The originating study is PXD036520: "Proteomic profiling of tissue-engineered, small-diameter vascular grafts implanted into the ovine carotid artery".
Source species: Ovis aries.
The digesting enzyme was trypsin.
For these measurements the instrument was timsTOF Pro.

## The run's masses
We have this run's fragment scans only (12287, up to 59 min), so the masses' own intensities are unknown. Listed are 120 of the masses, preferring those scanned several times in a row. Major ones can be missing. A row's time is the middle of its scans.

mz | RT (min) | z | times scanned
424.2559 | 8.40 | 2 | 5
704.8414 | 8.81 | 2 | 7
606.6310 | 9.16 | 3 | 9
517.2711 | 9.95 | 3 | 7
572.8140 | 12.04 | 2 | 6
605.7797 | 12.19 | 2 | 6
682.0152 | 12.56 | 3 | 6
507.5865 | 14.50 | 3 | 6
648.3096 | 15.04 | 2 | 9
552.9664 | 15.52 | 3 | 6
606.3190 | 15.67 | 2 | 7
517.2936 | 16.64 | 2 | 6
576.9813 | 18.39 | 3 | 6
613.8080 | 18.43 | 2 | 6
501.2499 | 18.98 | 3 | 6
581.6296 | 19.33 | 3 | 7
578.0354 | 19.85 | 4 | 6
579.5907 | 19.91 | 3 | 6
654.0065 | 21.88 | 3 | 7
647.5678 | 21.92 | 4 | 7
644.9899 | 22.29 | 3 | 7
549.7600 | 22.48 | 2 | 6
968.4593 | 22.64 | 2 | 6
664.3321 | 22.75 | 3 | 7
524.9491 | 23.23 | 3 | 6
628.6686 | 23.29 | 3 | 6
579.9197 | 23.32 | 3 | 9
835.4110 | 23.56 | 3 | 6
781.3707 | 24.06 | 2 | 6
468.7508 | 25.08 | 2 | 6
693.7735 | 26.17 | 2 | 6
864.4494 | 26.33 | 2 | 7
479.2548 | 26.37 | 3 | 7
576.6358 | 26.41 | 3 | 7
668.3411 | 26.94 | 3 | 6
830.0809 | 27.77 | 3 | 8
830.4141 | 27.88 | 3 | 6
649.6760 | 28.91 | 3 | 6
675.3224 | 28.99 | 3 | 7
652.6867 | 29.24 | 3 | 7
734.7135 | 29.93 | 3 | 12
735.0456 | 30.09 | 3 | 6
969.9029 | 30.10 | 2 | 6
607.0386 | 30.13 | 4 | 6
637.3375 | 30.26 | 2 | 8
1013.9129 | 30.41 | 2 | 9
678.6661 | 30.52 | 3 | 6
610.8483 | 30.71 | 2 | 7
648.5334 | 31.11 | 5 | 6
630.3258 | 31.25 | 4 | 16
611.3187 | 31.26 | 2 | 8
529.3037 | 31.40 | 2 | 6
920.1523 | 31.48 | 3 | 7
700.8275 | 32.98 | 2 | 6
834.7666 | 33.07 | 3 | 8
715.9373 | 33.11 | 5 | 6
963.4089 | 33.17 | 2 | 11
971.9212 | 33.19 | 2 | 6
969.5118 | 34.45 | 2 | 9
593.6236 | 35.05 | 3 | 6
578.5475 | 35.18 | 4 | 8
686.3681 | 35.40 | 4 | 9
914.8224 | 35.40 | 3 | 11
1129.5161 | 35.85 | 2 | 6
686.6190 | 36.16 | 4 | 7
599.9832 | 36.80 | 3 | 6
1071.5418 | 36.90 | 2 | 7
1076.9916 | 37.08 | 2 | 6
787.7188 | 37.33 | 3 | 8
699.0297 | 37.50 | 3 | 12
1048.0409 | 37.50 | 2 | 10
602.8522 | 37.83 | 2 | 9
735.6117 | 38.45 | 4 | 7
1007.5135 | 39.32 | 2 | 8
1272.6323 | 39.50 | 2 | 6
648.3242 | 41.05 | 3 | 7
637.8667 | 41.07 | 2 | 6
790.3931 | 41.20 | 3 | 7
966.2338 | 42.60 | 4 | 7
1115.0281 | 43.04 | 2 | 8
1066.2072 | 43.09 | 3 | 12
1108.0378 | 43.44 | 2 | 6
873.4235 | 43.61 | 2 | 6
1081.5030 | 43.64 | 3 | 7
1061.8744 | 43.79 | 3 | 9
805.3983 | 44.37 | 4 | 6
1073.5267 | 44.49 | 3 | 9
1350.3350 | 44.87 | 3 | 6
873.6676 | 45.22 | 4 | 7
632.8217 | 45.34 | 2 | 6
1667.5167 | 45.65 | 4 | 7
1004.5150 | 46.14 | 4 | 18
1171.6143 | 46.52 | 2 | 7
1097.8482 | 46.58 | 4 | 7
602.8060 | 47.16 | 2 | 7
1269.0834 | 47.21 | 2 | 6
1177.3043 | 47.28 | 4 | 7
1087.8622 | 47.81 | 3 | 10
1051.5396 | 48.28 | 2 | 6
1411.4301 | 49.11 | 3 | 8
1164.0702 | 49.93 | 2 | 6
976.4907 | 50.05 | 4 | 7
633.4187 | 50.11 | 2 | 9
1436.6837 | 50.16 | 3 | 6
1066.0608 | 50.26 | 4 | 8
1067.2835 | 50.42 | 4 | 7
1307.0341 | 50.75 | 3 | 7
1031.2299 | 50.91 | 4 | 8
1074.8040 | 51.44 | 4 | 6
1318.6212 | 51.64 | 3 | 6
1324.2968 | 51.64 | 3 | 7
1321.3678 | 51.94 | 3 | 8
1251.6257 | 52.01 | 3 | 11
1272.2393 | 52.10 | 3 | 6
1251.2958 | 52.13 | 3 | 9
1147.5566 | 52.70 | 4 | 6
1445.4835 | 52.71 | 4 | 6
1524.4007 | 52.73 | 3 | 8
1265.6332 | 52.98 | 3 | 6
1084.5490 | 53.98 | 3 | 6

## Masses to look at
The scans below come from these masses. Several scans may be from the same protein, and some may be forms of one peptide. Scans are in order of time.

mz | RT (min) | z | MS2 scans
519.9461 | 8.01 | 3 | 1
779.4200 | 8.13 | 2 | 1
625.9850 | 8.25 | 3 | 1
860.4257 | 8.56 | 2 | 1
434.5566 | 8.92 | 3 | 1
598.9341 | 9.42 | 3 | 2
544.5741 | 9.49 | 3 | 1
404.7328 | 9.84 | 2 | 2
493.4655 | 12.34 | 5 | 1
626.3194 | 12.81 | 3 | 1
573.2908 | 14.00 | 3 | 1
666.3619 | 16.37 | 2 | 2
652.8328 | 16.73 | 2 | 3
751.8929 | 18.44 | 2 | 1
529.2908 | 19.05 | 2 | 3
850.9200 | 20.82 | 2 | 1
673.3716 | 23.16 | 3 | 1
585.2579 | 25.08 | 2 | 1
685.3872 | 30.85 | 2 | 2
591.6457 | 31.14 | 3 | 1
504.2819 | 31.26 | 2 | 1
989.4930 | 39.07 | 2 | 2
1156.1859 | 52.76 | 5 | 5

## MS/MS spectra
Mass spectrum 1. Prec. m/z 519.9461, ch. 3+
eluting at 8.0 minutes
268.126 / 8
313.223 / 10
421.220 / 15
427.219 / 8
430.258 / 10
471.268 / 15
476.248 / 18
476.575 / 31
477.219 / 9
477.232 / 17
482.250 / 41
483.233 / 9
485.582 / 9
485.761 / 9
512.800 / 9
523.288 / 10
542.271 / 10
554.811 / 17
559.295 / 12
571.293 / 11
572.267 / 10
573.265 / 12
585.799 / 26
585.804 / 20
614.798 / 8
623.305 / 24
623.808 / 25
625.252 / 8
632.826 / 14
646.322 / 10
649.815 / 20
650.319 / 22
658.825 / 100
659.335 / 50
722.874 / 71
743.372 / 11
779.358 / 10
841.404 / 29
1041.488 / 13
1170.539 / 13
Fragment ions:
- 658.825: y11++
- 722.874: y12++
- 482.250: y12+++
- 623.808: y10++ isotope
- 623.305: y10++
- 650.319: y11-NH3++
- 649.815: y11-H2O++
- 476.248: b8-H2O++
- 632.826: b11-H2O++
- 313.223: b3
- 614.798: y10-NH3++
Candidate: IKAEQDRQIAEEK
Posterior probability: 0.90
Protein: Caldesmon 1 (CALD1, A0AC11AMB6)

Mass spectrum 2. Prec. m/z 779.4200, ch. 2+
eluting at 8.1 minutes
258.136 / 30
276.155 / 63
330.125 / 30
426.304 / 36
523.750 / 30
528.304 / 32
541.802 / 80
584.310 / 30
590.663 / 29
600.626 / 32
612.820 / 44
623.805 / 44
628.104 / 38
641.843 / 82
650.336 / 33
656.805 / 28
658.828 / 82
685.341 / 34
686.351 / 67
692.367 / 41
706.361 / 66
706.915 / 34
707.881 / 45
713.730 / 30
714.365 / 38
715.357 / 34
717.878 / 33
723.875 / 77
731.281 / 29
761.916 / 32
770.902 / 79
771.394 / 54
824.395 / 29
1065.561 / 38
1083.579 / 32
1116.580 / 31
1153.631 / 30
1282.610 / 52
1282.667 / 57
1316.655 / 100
Fragment ions:
- 1316.655: y11
- 658.828: y11++
- 641.843: b11++
- 541.802: b9++
- 770.902: parent-NH3++
- 706.361: b12++
- 276.155: y2
- 1282.667: b11
- 1065.561: b9-NH3
- 714.365: y12-NH3++
- 685.341: b6
- 1116.580: y9
- 1153.631: b10
Candidate: IKAEQDRQIAEEK
Posterior probability: 0.99
Protein: Caldesmon 1 (CALD1, A0AC11AMB6)

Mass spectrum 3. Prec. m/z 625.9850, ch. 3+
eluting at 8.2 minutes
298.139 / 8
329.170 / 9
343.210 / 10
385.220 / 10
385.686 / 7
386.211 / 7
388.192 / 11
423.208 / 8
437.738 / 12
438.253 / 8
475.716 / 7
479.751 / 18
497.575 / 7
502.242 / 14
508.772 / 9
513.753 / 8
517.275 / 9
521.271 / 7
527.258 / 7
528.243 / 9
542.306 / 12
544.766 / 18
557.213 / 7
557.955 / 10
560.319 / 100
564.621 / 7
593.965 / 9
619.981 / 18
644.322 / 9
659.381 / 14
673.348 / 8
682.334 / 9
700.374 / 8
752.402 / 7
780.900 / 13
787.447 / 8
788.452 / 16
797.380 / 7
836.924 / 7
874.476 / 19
Fragment ions:
- 560.319: y5
- 874.476: y8
- 479.751: y9-NH3++
- 619.981: parent-H2O+++
- 659.381: y6
- 780.900: y15++
- 437.738: y8++
- 542.306: y5-H2O
- 343.210: y3-NH3
- 385.220: y7-H2O++
- 644.322: b6
- 787.447: y7
- 298.139: b3-H2O
Candidate: VSEAKEAEGTSQVEAGKR
Posterior probability: 0.90
Protein: Caldesmon 1 (CALD1, A0AC11AMB6)

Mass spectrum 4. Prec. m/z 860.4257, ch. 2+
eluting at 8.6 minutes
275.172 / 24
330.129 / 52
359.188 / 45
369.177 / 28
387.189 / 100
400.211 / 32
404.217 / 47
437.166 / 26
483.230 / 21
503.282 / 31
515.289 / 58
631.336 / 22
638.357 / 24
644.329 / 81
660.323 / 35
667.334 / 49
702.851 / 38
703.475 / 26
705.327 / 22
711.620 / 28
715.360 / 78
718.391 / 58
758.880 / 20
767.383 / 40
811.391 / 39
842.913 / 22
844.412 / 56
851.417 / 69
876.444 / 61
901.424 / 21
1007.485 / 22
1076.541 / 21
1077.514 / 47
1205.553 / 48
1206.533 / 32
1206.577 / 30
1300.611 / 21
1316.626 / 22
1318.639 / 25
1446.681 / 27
Relative to scan 3, the neutral mass is about 156.10 Da lighter. Recurring here: that scan's b6. Moved by the same mass, divided by the ion's charge: scan 3's y5 to 404.217 (y4 here), y6 to 503.282 (y5 here), y7 to 631.336 (y6 here), y15++ to 702.851 (y14++ here).
Fragment ions:
- 387.189: b4
- 644.329: b6
- 715.360: b7
- 851.417: parent-H2O++
- 876.444: y9
- 515.289: b5
- 844.412: b8
- 330.129: EAE internal
- 667.334: y13++
- 1205.553: y12
- 404.217: y4
- 767.383: y15++
- 702.851: y14++
- 503.282: y5
- 369.177: b4-H2O
- 275.172: y3
- 1316.626: b13
- 631.336: y6
- 1076.541: y11
- 901.424: b9
Candidate: VSEAKEAEGTSQVEAGK
Posterior probability: 0.99
Protein: Caldesmon 1 (CALD1, A0AC11AMB6)

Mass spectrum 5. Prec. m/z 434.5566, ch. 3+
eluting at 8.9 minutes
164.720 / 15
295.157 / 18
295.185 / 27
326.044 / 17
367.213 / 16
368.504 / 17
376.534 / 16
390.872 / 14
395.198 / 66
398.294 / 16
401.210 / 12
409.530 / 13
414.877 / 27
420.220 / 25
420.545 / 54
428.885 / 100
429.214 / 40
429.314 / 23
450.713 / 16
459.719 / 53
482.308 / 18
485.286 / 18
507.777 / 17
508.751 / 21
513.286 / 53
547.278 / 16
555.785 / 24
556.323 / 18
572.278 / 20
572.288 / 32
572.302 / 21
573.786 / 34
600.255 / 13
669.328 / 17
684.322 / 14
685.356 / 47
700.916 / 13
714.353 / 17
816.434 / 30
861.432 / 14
Fragment ions: no ion series assigned
Candidate: no reliable match

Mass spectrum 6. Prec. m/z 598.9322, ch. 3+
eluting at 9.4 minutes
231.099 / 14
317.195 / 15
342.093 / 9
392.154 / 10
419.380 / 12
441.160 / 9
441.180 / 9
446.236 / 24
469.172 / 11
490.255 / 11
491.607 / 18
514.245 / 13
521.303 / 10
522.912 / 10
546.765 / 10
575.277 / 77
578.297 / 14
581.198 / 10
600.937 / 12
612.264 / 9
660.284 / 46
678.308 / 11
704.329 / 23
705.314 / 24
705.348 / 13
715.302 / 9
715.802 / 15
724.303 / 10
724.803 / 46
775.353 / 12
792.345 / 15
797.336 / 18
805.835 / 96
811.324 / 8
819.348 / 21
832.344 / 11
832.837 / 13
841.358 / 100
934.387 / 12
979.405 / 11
Fragment ions:
- 841.358: y14++
- 805.835: y13++
- 575.277: y5
- 660.284: y11++
- 446.236: y4
- 704.329: y6
- 819.348: y7
- 797.336: y13-NH3++
- 317.195: y3
- 715.802: y12-NH3++
- 832.837: y14-NH3++
- 934.387: y8
- 832.344: y14-H2O++
- 724.303: y12++
- 715.302: y12-H2O++
Candidate: IAYQRNDDDEEEAAR
Posterior probability: 0.99
Protein: Caldesmon 1 (CALD1, A0AC11AMB6)

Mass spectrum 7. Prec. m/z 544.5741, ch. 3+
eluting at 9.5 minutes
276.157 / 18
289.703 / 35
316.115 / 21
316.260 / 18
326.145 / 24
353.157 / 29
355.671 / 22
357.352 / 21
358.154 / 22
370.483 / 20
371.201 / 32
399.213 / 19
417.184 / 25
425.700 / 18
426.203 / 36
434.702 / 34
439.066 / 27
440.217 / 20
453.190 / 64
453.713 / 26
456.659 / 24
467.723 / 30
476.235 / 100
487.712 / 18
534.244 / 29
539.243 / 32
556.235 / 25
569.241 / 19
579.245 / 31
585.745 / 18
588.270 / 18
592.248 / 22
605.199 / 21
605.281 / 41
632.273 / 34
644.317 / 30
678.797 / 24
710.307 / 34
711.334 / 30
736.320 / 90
Fragment ions:
- 476.235: y4
- 736.320: y6
- 453.190: y7-NH3++
- 605.281: y5
- 353.157: b3
- 678.797: b11++
- 355.671: b6++
- 276.157: y2
Candidate: SHQKNDWMEAEEK
Posterior probability: 0.99
Protein: Caldesmon 1 (CALD1, A0AC11AMB6)

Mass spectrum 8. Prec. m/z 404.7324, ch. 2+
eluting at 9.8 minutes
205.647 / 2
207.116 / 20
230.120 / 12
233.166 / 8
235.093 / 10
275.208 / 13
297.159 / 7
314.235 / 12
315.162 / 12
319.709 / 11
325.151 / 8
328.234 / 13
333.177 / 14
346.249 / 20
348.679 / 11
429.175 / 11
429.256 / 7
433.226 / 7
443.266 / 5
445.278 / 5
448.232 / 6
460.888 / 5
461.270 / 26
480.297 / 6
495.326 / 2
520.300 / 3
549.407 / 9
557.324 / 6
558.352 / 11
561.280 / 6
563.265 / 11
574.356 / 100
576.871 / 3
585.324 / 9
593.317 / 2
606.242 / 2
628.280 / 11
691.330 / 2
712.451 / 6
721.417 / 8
Fragment ions:
- 574.356: y5
- 461.270: y4
- 346.249: y3
- 207.116: a2
- 328.234: y3-H2O
- 275.208: y2
- 721.417: y6
- 557.324: y5-NH3
- 443.266: y4-H2O
Candidate: SFLDAKK
Posterior probability: 0.99
Protein: Caldesmon 1 (CALD1, A0AC11AMB6)

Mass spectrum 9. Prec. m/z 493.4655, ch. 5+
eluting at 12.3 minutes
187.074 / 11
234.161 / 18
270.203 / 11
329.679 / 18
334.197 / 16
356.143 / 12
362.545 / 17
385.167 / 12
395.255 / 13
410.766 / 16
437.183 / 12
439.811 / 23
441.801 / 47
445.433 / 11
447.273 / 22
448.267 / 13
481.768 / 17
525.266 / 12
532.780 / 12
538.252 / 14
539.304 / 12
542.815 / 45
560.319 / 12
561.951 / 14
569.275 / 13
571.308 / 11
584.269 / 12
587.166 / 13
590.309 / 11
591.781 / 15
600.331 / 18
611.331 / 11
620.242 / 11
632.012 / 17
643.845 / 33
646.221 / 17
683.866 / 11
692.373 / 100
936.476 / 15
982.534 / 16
Fragment ions:
- 692.373: y13++
- 542.815: y10++
- 643.845: y12++
- 447.273: y4
- 600.331: y11++
- 385.167: b4
- 525.266: PKPSD internal
- 683.866: y13-NH3++
Candidate: TPEGSKSPAPKPSDLRPGDVSGKR
Posterior probability: 0.90
Protein: Caldesmon 1 (CALD1, A0AC11AMB6)

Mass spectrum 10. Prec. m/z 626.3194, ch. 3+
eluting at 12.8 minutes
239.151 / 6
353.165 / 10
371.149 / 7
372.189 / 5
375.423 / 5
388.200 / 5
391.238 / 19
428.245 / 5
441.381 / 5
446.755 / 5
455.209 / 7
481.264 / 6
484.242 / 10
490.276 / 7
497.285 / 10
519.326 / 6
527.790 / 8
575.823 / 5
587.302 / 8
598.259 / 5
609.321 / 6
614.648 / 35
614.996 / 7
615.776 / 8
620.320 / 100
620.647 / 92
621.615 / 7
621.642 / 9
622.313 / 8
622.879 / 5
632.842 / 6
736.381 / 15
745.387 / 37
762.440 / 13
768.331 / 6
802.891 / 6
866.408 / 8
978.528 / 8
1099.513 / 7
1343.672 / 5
Fragment ions:
- 620.320: parent-H2O+++
- 620.647: parent-NH3+++
- 745.387: y13++
- 391.238: y3
- 736.381: y13-H2O++
- 762.440: y6
- 615.776: b11++
- 978.528: y8
- 519.326: y4
- 239.151: b2-H2O
- 768.331: b7-H2O
- 388.200: b3
Candidate: QKMPEDGLSEDKKPFK
Posterior probability: 0.90
Protein: Caldesmon 1 (CALD1, A0AC11AMB6)

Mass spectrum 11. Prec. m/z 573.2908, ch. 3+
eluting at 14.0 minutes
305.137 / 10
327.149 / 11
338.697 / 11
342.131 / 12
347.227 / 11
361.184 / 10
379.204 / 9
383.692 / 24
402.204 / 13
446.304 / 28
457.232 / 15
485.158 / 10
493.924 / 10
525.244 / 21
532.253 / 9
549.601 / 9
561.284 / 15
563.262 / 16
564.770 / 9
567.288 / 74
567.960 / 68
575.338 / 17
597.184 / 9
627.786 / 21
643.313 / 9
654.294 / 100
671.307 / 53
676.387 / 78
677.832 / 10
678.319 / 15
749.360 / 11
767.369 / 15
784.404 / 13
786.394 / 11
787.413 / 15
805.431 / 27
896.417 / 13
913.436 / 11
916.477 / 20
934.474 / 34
Fragment ions:
- 654.294: b5-NH3
- 676.387: y6
- 567.288: parent-H2O+++
- 671.307: b5
- 934.474: y8
- 446.304: y4
- 805.431: y7
- 383.692: b6-H2O++
- 627.786: b10-H2O++
- 525.244: b4-NH3
- 916.477: y8-H2O
- 575.338: y5
- 563.262: b9-H2O++
- 767.369: b6-NH3
- 787.413: y7-H2O
- 784.404: b6
- 896.417: b7-NH3
- 786.394: b13++
- 913.436: b7
- 327.149: b5-H2O++
- 338.697: y6++
- 347.227: y3
- 643.313: a5
Candidate: QERQELEETEVVTK
Posterior probability: 0.99
Protein: Caldesmon 1 (CALD1, A0AC11AMB6)

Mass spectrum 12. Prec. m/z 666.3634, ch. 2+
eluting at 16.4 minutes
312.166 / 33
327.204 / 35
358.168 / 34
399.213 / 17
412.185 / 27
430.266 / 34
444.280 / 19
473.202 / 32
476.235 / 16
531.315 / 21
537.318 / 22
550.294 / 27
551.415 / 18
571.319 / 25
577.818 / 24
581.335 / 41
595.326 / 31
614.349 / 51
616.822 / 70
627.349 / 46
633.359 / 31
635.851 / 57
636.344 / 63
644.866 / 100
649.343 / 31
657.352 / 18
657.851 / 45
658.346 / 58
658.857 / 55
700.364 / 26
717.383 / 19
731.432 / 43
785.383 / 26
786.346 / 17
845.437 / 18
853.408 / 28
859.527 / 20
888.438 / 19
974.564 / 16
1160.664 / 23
Fragment ions:
- 614.349: y6-H2O
- 657.851: parent-NH3++
- 731.432: y7
- 327.204: PTK internal
- 430.266: y8++
- 358.168: b3
- 473.202: b4
- 700.364: b6
- 1160.664: y11
- 537.318: y10++
- 531.315: y5
- 859.527: y8
- 444.280: y4
- 888.438: b8
- 657.352: parent-H2O++
- 974.564: y9
Candidate: (carb)-QSVDKVTSPTKV
Posterior probability: 0.90
Protein: Caldesmon 1 (CALD1, A0AC11AMB6)

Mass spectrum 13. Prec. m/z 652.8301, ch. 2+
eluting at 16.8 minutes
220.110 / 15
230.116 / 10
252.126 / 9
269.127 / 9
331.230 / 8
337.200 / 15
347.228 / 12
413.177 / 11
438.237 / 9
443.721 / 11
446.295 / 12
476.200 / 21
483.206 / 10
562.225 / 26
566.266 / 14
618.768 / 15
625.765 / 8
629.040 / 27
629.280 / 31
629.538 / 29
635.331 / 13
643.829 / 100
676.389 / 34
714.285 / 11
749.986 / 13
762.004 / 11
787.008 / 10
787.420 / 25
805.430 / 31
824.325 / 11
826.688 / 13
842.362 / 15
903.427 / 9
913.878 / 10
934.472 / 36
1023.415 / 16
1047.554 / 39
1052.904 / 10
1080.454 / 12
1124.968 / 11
Relative to scan 11, the neutral mass is about 413.20 Da lighter. The peaks in common include scan 11's y3, y4, y6, y7 and y8.
Fragment ions:
- 643.829: parent-H2O++
- 1047.554: y9
- 934.472: y8
- 676.389: y6
- 629.280: b5
- 805.430: y7
- 787.420: y7-H2O
- 446.295: y4
- 347.228: y3
- 483.206: b4-NH3
- 230.116: a2
Candidate: QELEETEVVTK
Posterior probability: 0.99
Protein: Caldesmon 1 (CALD1, A0AC11AMB6)

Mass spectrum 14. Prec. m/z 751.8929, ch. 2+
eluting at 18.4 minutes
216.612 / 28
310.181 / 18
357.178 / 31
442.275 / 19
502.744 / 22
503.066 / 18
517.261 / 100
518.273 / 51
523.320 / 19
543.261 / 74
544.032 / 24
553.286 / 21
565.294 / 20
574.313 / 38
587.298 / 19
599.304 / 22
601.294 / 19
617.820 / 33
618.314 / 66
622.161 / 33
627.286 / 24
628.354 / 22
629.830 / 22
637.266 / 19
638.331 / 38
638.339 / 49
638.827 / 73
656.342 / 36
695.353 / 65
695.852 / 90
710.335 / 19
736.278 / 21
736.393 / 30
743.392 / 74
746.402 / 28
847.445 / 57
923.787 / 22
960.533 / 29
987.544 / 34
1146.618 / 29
Fragment ions:
- 517.261: y5
- 695.852: y12++ isotope
- 543.261: b4
- 743.392: parent-NH3++
- 618.314: y6
- 695.353: y12++
- 847.445: y8
- 638.331: y11++
- 656.342: b5
- 357.178: b3
- 960.533: y9
- 1146.618: y10
- 746.402: y7
- 629.830: y11-NH3++
- 565.294: y10-NH3++
- 601.294: y6-NH3
Candidate: INEWLTKTPEGSK
Posterior probability: 0.99
Protein: Caldesmon 1 (CALD1, A0AC11AMB6)

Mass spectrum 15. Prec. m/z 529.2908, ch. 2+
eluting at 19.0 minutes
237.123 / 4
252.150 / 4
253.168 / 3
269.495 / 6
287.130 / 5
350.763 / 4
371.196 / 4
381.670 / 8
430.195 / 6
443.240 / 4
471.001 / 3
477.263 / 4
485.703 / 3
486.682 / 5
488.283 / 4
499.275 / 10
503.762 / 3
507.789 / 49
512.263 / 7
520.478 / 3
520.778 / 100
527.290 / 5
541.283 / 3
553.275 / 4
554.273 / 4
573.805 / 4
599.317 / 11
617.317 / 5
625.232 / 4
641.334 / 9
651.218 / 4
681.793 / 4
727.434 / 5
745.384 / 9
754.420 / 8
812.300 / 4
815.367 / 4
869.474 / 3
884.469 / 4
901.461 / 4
Fragment ions:
- 520.778: parent-NH3++
- 599.317: y5-H2O
- 641.334: b5
- 745.384: y6
- 754.420: b6
- 553.275: b4-NH3
- 488.283: y4
Candidate: (carb)-RLQEALER
Posterior probability: 0.50
Protein: Caldesmon 1 (CALD1, A0AC11AMB6), if the peptide is right

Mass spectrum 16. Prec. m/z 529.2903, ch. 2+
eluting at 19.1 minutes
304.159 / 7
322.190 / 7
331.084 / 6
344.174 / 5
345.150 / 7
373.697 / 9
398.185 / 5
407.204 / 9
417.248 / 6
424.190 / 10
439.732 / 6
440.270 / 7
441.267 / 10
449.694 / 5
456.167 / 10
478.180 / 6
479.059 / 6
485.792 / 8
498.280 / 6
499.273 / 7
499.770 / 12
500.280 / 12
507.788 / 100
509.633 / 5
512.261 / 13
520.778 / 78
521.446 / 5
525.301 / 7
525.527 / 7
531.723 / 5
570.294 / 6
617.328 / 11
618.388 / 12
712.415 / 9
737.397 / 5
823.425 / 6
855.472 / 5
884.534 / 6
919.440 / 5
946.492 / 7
Fragment ions:
- 520.778: parent-NH3++
- 617.328: y5
- 304.159: y2
- 417.248: y3
- 570.294: b4
- 737.397: b6-NH3
Candidate: (carb)-RLQEALER
Posterior probability: 0.35
Protein: Caldesmon 1 (CALD1, A0AC11AMB6), if the peptide is right

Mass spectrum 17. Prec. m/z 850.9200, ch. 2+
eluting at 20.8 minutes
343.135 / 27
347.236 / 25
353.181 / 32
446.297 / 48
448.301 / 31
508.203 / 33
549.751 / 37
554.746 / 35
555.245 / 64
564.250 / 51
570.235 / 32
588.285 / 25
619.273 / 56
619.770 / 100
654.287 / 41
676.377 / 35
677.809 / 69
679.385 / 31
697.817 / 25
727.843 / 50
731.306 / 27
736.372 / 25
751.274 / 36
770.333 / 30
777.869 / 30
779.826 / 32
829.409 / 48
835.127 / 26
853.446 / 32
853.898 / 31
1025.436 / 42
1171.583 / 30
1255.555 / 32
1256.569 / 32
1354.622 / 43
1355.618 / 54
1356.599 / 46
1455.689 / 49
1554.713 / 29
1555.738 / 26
Relative to scan 11, the neutral mass is about 17.03 Da lighter. Recurring here: scan 11's y4 and y6. Moved by the same mass, divided by the ion's charge: scan 11's b5 to 654.287, b13++ to 777.869.
Fragment ions:
- 619.770: b10-NH3++
- 677.809: b11++
- 555.245: b9-NH3++
- 619.273: b10-H2O++
- 1355.618: b11 isotope
- 446.297: y4
- 1354.622: b11
- 1025.436: b8
- 654.287: b5
- 554.746: b9-H2O++
- 676.377: y6
- 1256.569: b10 isotope
- 1255.555: b10
- 777.869: b13++
- 1554.713: b13
Candidate: (pyro)-QERQELEETEVVTK
Posterior probability: 0.90
Protein: Caldesmon 1 (CALD1, A0AC11AMB6)

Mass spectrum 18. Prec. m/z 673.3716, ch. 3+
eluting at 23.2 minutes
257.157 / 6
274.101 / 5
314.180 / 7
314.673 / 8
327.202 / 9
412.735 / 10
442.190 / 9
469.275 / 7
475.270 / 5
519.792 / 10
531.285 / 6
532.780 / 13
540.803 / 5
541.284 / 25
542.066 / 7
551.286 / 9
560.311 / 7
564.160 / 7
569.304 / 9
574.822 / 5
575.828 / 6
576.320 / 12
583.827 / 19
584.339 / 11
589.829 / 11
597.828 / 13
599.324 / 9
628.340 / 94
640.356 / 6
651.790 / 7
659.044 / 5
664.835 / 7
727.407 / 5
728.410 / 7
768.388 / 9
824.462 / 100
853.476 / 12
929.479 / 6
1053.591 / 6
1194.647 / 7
Fragment ions:
- 824.462: y8
- 628.340: y6
- 541.284: b11++
- 597.828: b12++
- 412.735: y8++
- 327.202: KPT internal
- 442.190: PAASD internal
- 314.673: y6++
- 314.180: b3
- 1194.647: b12
- 469.275: y9++
- 531.285: y5
- 257.157: y2-NH3
- 274.101: ASD internal
- 727.407: y7
Candidate: (carb)-AAKPTKPAASDLPVPAEGVR
Posterior probability: 0.35
Protein: Caldesmon 1 (CALD1, A0AC11AMB6), if the peptide is right

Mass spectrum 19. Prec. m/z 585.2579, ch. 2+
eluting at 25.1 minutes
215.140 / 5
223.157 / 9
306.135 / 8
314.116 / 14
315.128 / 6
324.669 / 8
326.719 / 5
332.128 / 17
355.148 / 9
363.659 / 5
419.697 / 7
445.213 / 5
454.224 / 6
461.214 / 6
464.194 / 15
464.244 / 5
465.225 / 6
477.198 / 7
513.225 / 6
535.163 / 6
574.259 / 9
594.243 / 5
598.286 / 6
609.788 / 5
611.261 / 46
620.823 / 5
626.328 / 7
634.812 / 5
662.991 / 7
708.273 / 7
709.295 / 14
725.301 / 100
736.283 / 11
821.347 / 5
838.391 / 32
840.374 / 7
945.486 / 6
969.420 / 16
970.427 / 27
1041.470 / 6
Fragment ions:
- 725.301: y5
- 611.261: y4
- 838.391: y6
- 332.128: b3
- 969.420: y7
- 464.194: y3
- 314.116: b3-H2O
- 306.135: y4++
- 419.697: y6++
- 708.273: y5-NH3
- 445.213: b4
- 594.243: y4-NH3
Candidate: EAMLNFC(cam)ER
Posterior probability: 0.99
Protein: Leiomodin 1 (LMOD1, A0AC11E3Q3)

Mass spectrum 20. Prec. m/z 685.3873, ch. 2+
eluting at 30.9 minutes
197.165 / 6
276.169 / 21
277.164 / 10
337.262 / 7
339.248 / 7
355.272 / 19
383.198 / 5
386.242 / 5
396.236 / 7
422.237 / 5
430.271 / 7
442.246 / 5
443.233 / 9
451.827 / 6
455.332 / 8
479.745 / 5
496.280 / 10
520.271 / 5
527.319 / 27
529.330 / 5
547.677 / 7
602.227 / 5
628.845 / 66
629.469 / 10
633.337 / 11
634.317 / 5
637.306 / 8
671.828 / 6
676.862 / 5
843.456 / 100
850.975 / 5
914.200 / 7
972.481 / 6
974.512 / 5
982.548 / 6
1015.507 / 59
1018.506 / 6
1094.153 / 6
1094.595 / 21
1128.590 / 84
Fragment ions:
- 843.456: y7
- 1128.590: y10
- 628.845: y11++
- 1015.507: y9
- 527.319: b5
- 276.169: y2
- 355.272: b3
- 337.262: b3-H2O
- 479.745: y8++
- 422.237: y7++
Candidate: IKIGDPLLEDTR
Posterior probability: 0.99
Protein: 4-trimethylaminobutyraldehyde dehydrogenase (JEQ12_001131, A0A836D8J5)

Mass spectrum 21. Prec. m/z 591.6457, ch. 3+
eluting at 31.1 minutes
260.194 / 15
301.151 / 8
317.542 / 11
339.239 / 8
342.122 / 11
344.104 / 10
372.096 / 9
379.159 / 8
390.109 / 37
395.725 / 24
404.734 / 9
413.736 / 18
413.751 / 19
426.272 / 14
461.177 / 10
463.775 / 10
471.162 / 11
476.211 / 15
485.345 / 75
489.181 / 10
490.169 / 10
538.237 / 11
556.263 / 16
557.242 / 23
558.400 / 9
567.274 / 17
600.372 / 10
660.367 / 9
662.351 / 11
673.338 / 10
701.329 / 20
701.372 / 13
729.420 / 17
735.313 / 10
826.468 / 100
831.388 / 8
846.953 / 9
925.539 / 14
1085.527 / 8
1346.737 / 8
Fragment ions:
- 826.468: y7
- 485.345: y4
- 390.109: C(cam)GGD internal
- 701.329: b7
- 413.736: y7++
- 567.274: PEDPK internal
- 729.420: y6
- 260.194: y2
- 925.539: y8
- 673.338: a7
- 600.372: y5
- 404.734: y7-H2O++
- 339.239: PKL internal
Candidate: VLC(cam)GGDVFVPEDPKLK
Posterior probability: 0.90
Protein: 4-trimethylaminobutyraldehyde dehydrogenase (JEQ12_001131, A0A836D8J5)

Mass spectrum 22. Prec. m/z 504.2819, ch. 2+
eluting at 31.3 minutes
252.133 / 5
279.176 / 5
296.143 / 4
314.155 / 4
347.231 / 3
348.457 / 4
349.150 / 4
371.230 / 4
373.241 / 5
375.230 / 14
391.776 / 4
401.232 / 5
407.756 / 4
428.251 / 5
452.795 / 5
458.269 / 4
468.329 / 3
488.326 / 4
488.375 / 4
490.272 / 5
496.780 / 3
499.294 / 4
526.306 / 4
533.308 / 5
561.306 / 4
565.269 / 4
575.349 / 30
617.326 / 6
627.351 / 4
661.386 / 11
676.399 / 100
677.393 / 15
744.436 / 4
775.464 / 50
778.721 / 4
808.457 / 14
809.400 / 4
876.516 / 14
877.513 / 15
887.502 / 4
Fragment ions:
- 676.399: y6
- 775.464: y7
- 575.349: y5
- 877.513: y8 isotope
- 876.516: y8
- 375.230: y3
- 279.176: y5-H2O++
- 488.326: y4
- 314.155: b3-H2O
Candidate: MTVTSLLSR
Posterior probability: 0.99
Protein: Leiomodin 1 (LMOD1, A0AC11E3Q3)

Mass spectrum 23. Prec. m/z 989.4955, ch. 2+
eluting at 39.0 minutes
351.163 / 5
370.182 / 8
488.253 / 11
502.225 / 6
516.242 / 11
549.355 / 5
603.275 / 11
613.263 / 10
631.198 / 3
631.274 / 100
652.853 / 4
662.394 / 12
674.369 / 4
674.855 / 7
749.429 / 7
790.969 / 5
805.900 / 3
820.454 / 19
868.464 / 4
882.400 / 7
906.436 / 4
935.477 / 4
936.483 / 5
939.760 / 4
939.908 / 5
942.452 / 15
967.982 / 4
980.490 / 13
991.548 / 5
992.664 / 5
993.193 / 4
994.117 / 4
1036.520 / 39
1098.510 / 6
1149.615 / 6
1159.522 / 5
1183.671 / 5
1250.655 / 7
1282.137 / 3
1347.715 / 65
Fragment ions:
- 631.274: b5
- 1347.715: y13
- 1036.520: y10
- 820.454: y8
- 942.452: b8
- 980.490: parent-H2O++
- 662.394: y6
- 516.242: b4
- 488.253: a4
- 603.275: a5
- 613.263: b5-H2O
- 749.429: y7
- 1250.655: y12
- 1149.615: y11
- 351.163: b3-H2O
- 935.477: y9
- 674.369: y13++
Candidate: (pyro)-QKEFDPTITDASLSLSSR
Posterior probability: 0.99
Protein: Caldesmon 1 (CALD1, A0AC11AMB6)

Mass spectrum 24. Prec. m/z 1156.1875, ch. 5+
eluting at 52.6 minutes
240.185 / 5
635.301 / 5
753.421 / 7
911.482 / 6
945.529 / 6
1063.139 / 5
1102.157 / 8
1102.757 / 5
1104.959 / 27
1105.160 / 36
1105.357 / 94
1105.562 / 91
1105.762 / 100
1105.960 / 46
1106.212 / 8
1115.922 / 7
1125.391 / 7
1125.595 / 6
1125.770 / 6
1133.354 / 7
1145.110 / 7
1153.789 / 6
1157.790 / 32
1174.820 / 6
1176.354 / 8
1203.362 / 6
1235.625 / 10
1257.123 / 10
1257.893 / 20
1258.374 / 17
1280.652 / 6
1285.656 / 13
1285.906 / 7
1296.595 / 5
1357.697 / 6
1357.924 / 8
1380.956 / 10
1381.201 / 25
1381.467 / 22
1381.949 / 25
Fragment ions: no ion series assigned
Candidate: not identified

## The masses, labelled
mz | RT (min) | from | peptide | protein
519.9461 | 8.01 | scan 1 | IKAEQDRQIAEEK | CALD1
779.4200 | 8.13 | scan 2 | IKAEQDRQIAEEK | CALD1
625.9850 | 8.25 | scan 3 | VSEAKEAEGTSQVEAGKR | CALD1
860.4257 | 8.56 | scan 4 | VSEAKEAEGTSQVEAGK | CALD1
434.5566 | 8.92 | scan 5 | unknown | -
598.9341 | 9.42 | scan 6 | IAYQRNDDDEEEAAR | CALD1
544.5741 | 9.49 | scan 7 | SHQKNDWMEAEEK | CALD1
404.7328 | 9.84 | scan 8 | SFLDAKK | CALD1
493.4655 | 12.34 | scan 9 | TPEGSKSPAPKPSDLRPGDVSGKR | CALD1
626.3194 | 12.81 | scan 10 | QKMPEDGLSEDKKPFK | CALD1
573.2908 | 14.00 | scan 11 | QERQELEETEVVTK | CALD1
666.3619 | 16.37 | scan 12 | (carb)-QSVDKVTSPTKV | CALD1
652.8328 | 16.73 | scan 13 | QELEETEVVTK | CALD1
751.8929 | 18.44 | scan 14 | INEWLTKTPEGSK | CALD1
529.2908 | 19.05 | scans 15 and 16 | (carb)-RLQEALER (uncertain) | CALD1, if the peptide is right
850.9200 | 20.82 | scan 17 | (pyro)-QERQELEETEVVTK | CALD1
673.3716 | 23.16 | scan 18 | (carb)-AAKPTKPAASDLPVPAEGVR (only a guess) | CALD1, if the peptide is right
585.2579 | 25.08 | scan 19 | EAMLNFC(cam)ER | LMOD1
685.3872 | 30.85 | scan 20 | IKIGDPLLEDTR | 4-trimethylaminobutyraldehyde dehydrogenase (A0A836D8J5)
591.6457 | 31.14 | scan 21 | VLC(cam)GGDVFVPEDPKLK | 4-trimethylaminobutyraldehyde dehydrogenase (A0A836D8J5)
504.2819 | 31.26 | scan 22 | MTVTSLLSR | LMOD1
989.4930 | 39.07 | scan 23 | (pyro)-QKEFDPTITDASLSLSSR | CALD1
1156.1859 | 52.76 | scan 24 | unknown | -

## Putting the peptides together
- Scans 1, 2, 3, 4, 6, 7, 8, 9, 10, 11, 12, 13, 14, 17 and 23: 13 peptides of Caldesmon 1 (CALD1, A0AC11AMB6). These scans cover residues 19-33, 112-129, 151-177, 273-285, 472-478, 509-526, 611-626, 736-766 and 772-783 of its 783 residues. Scans 15, 16 and 18 may belong here too.
- Scans 19 and 22: 2 peptides of Leiomodin 1 (LMOD1, A0AC11E3Q3). These scans cover residues 66-74 and 436-444 of its 574 residues.
- Scans 20 and 21: 2 peptides of 4-trimethylaminobutyraldehyde dehydrogenase (JEQ12_001131, A0A836D8J5). These scans cover residues 536-547 and 574-589 of its 715 residues.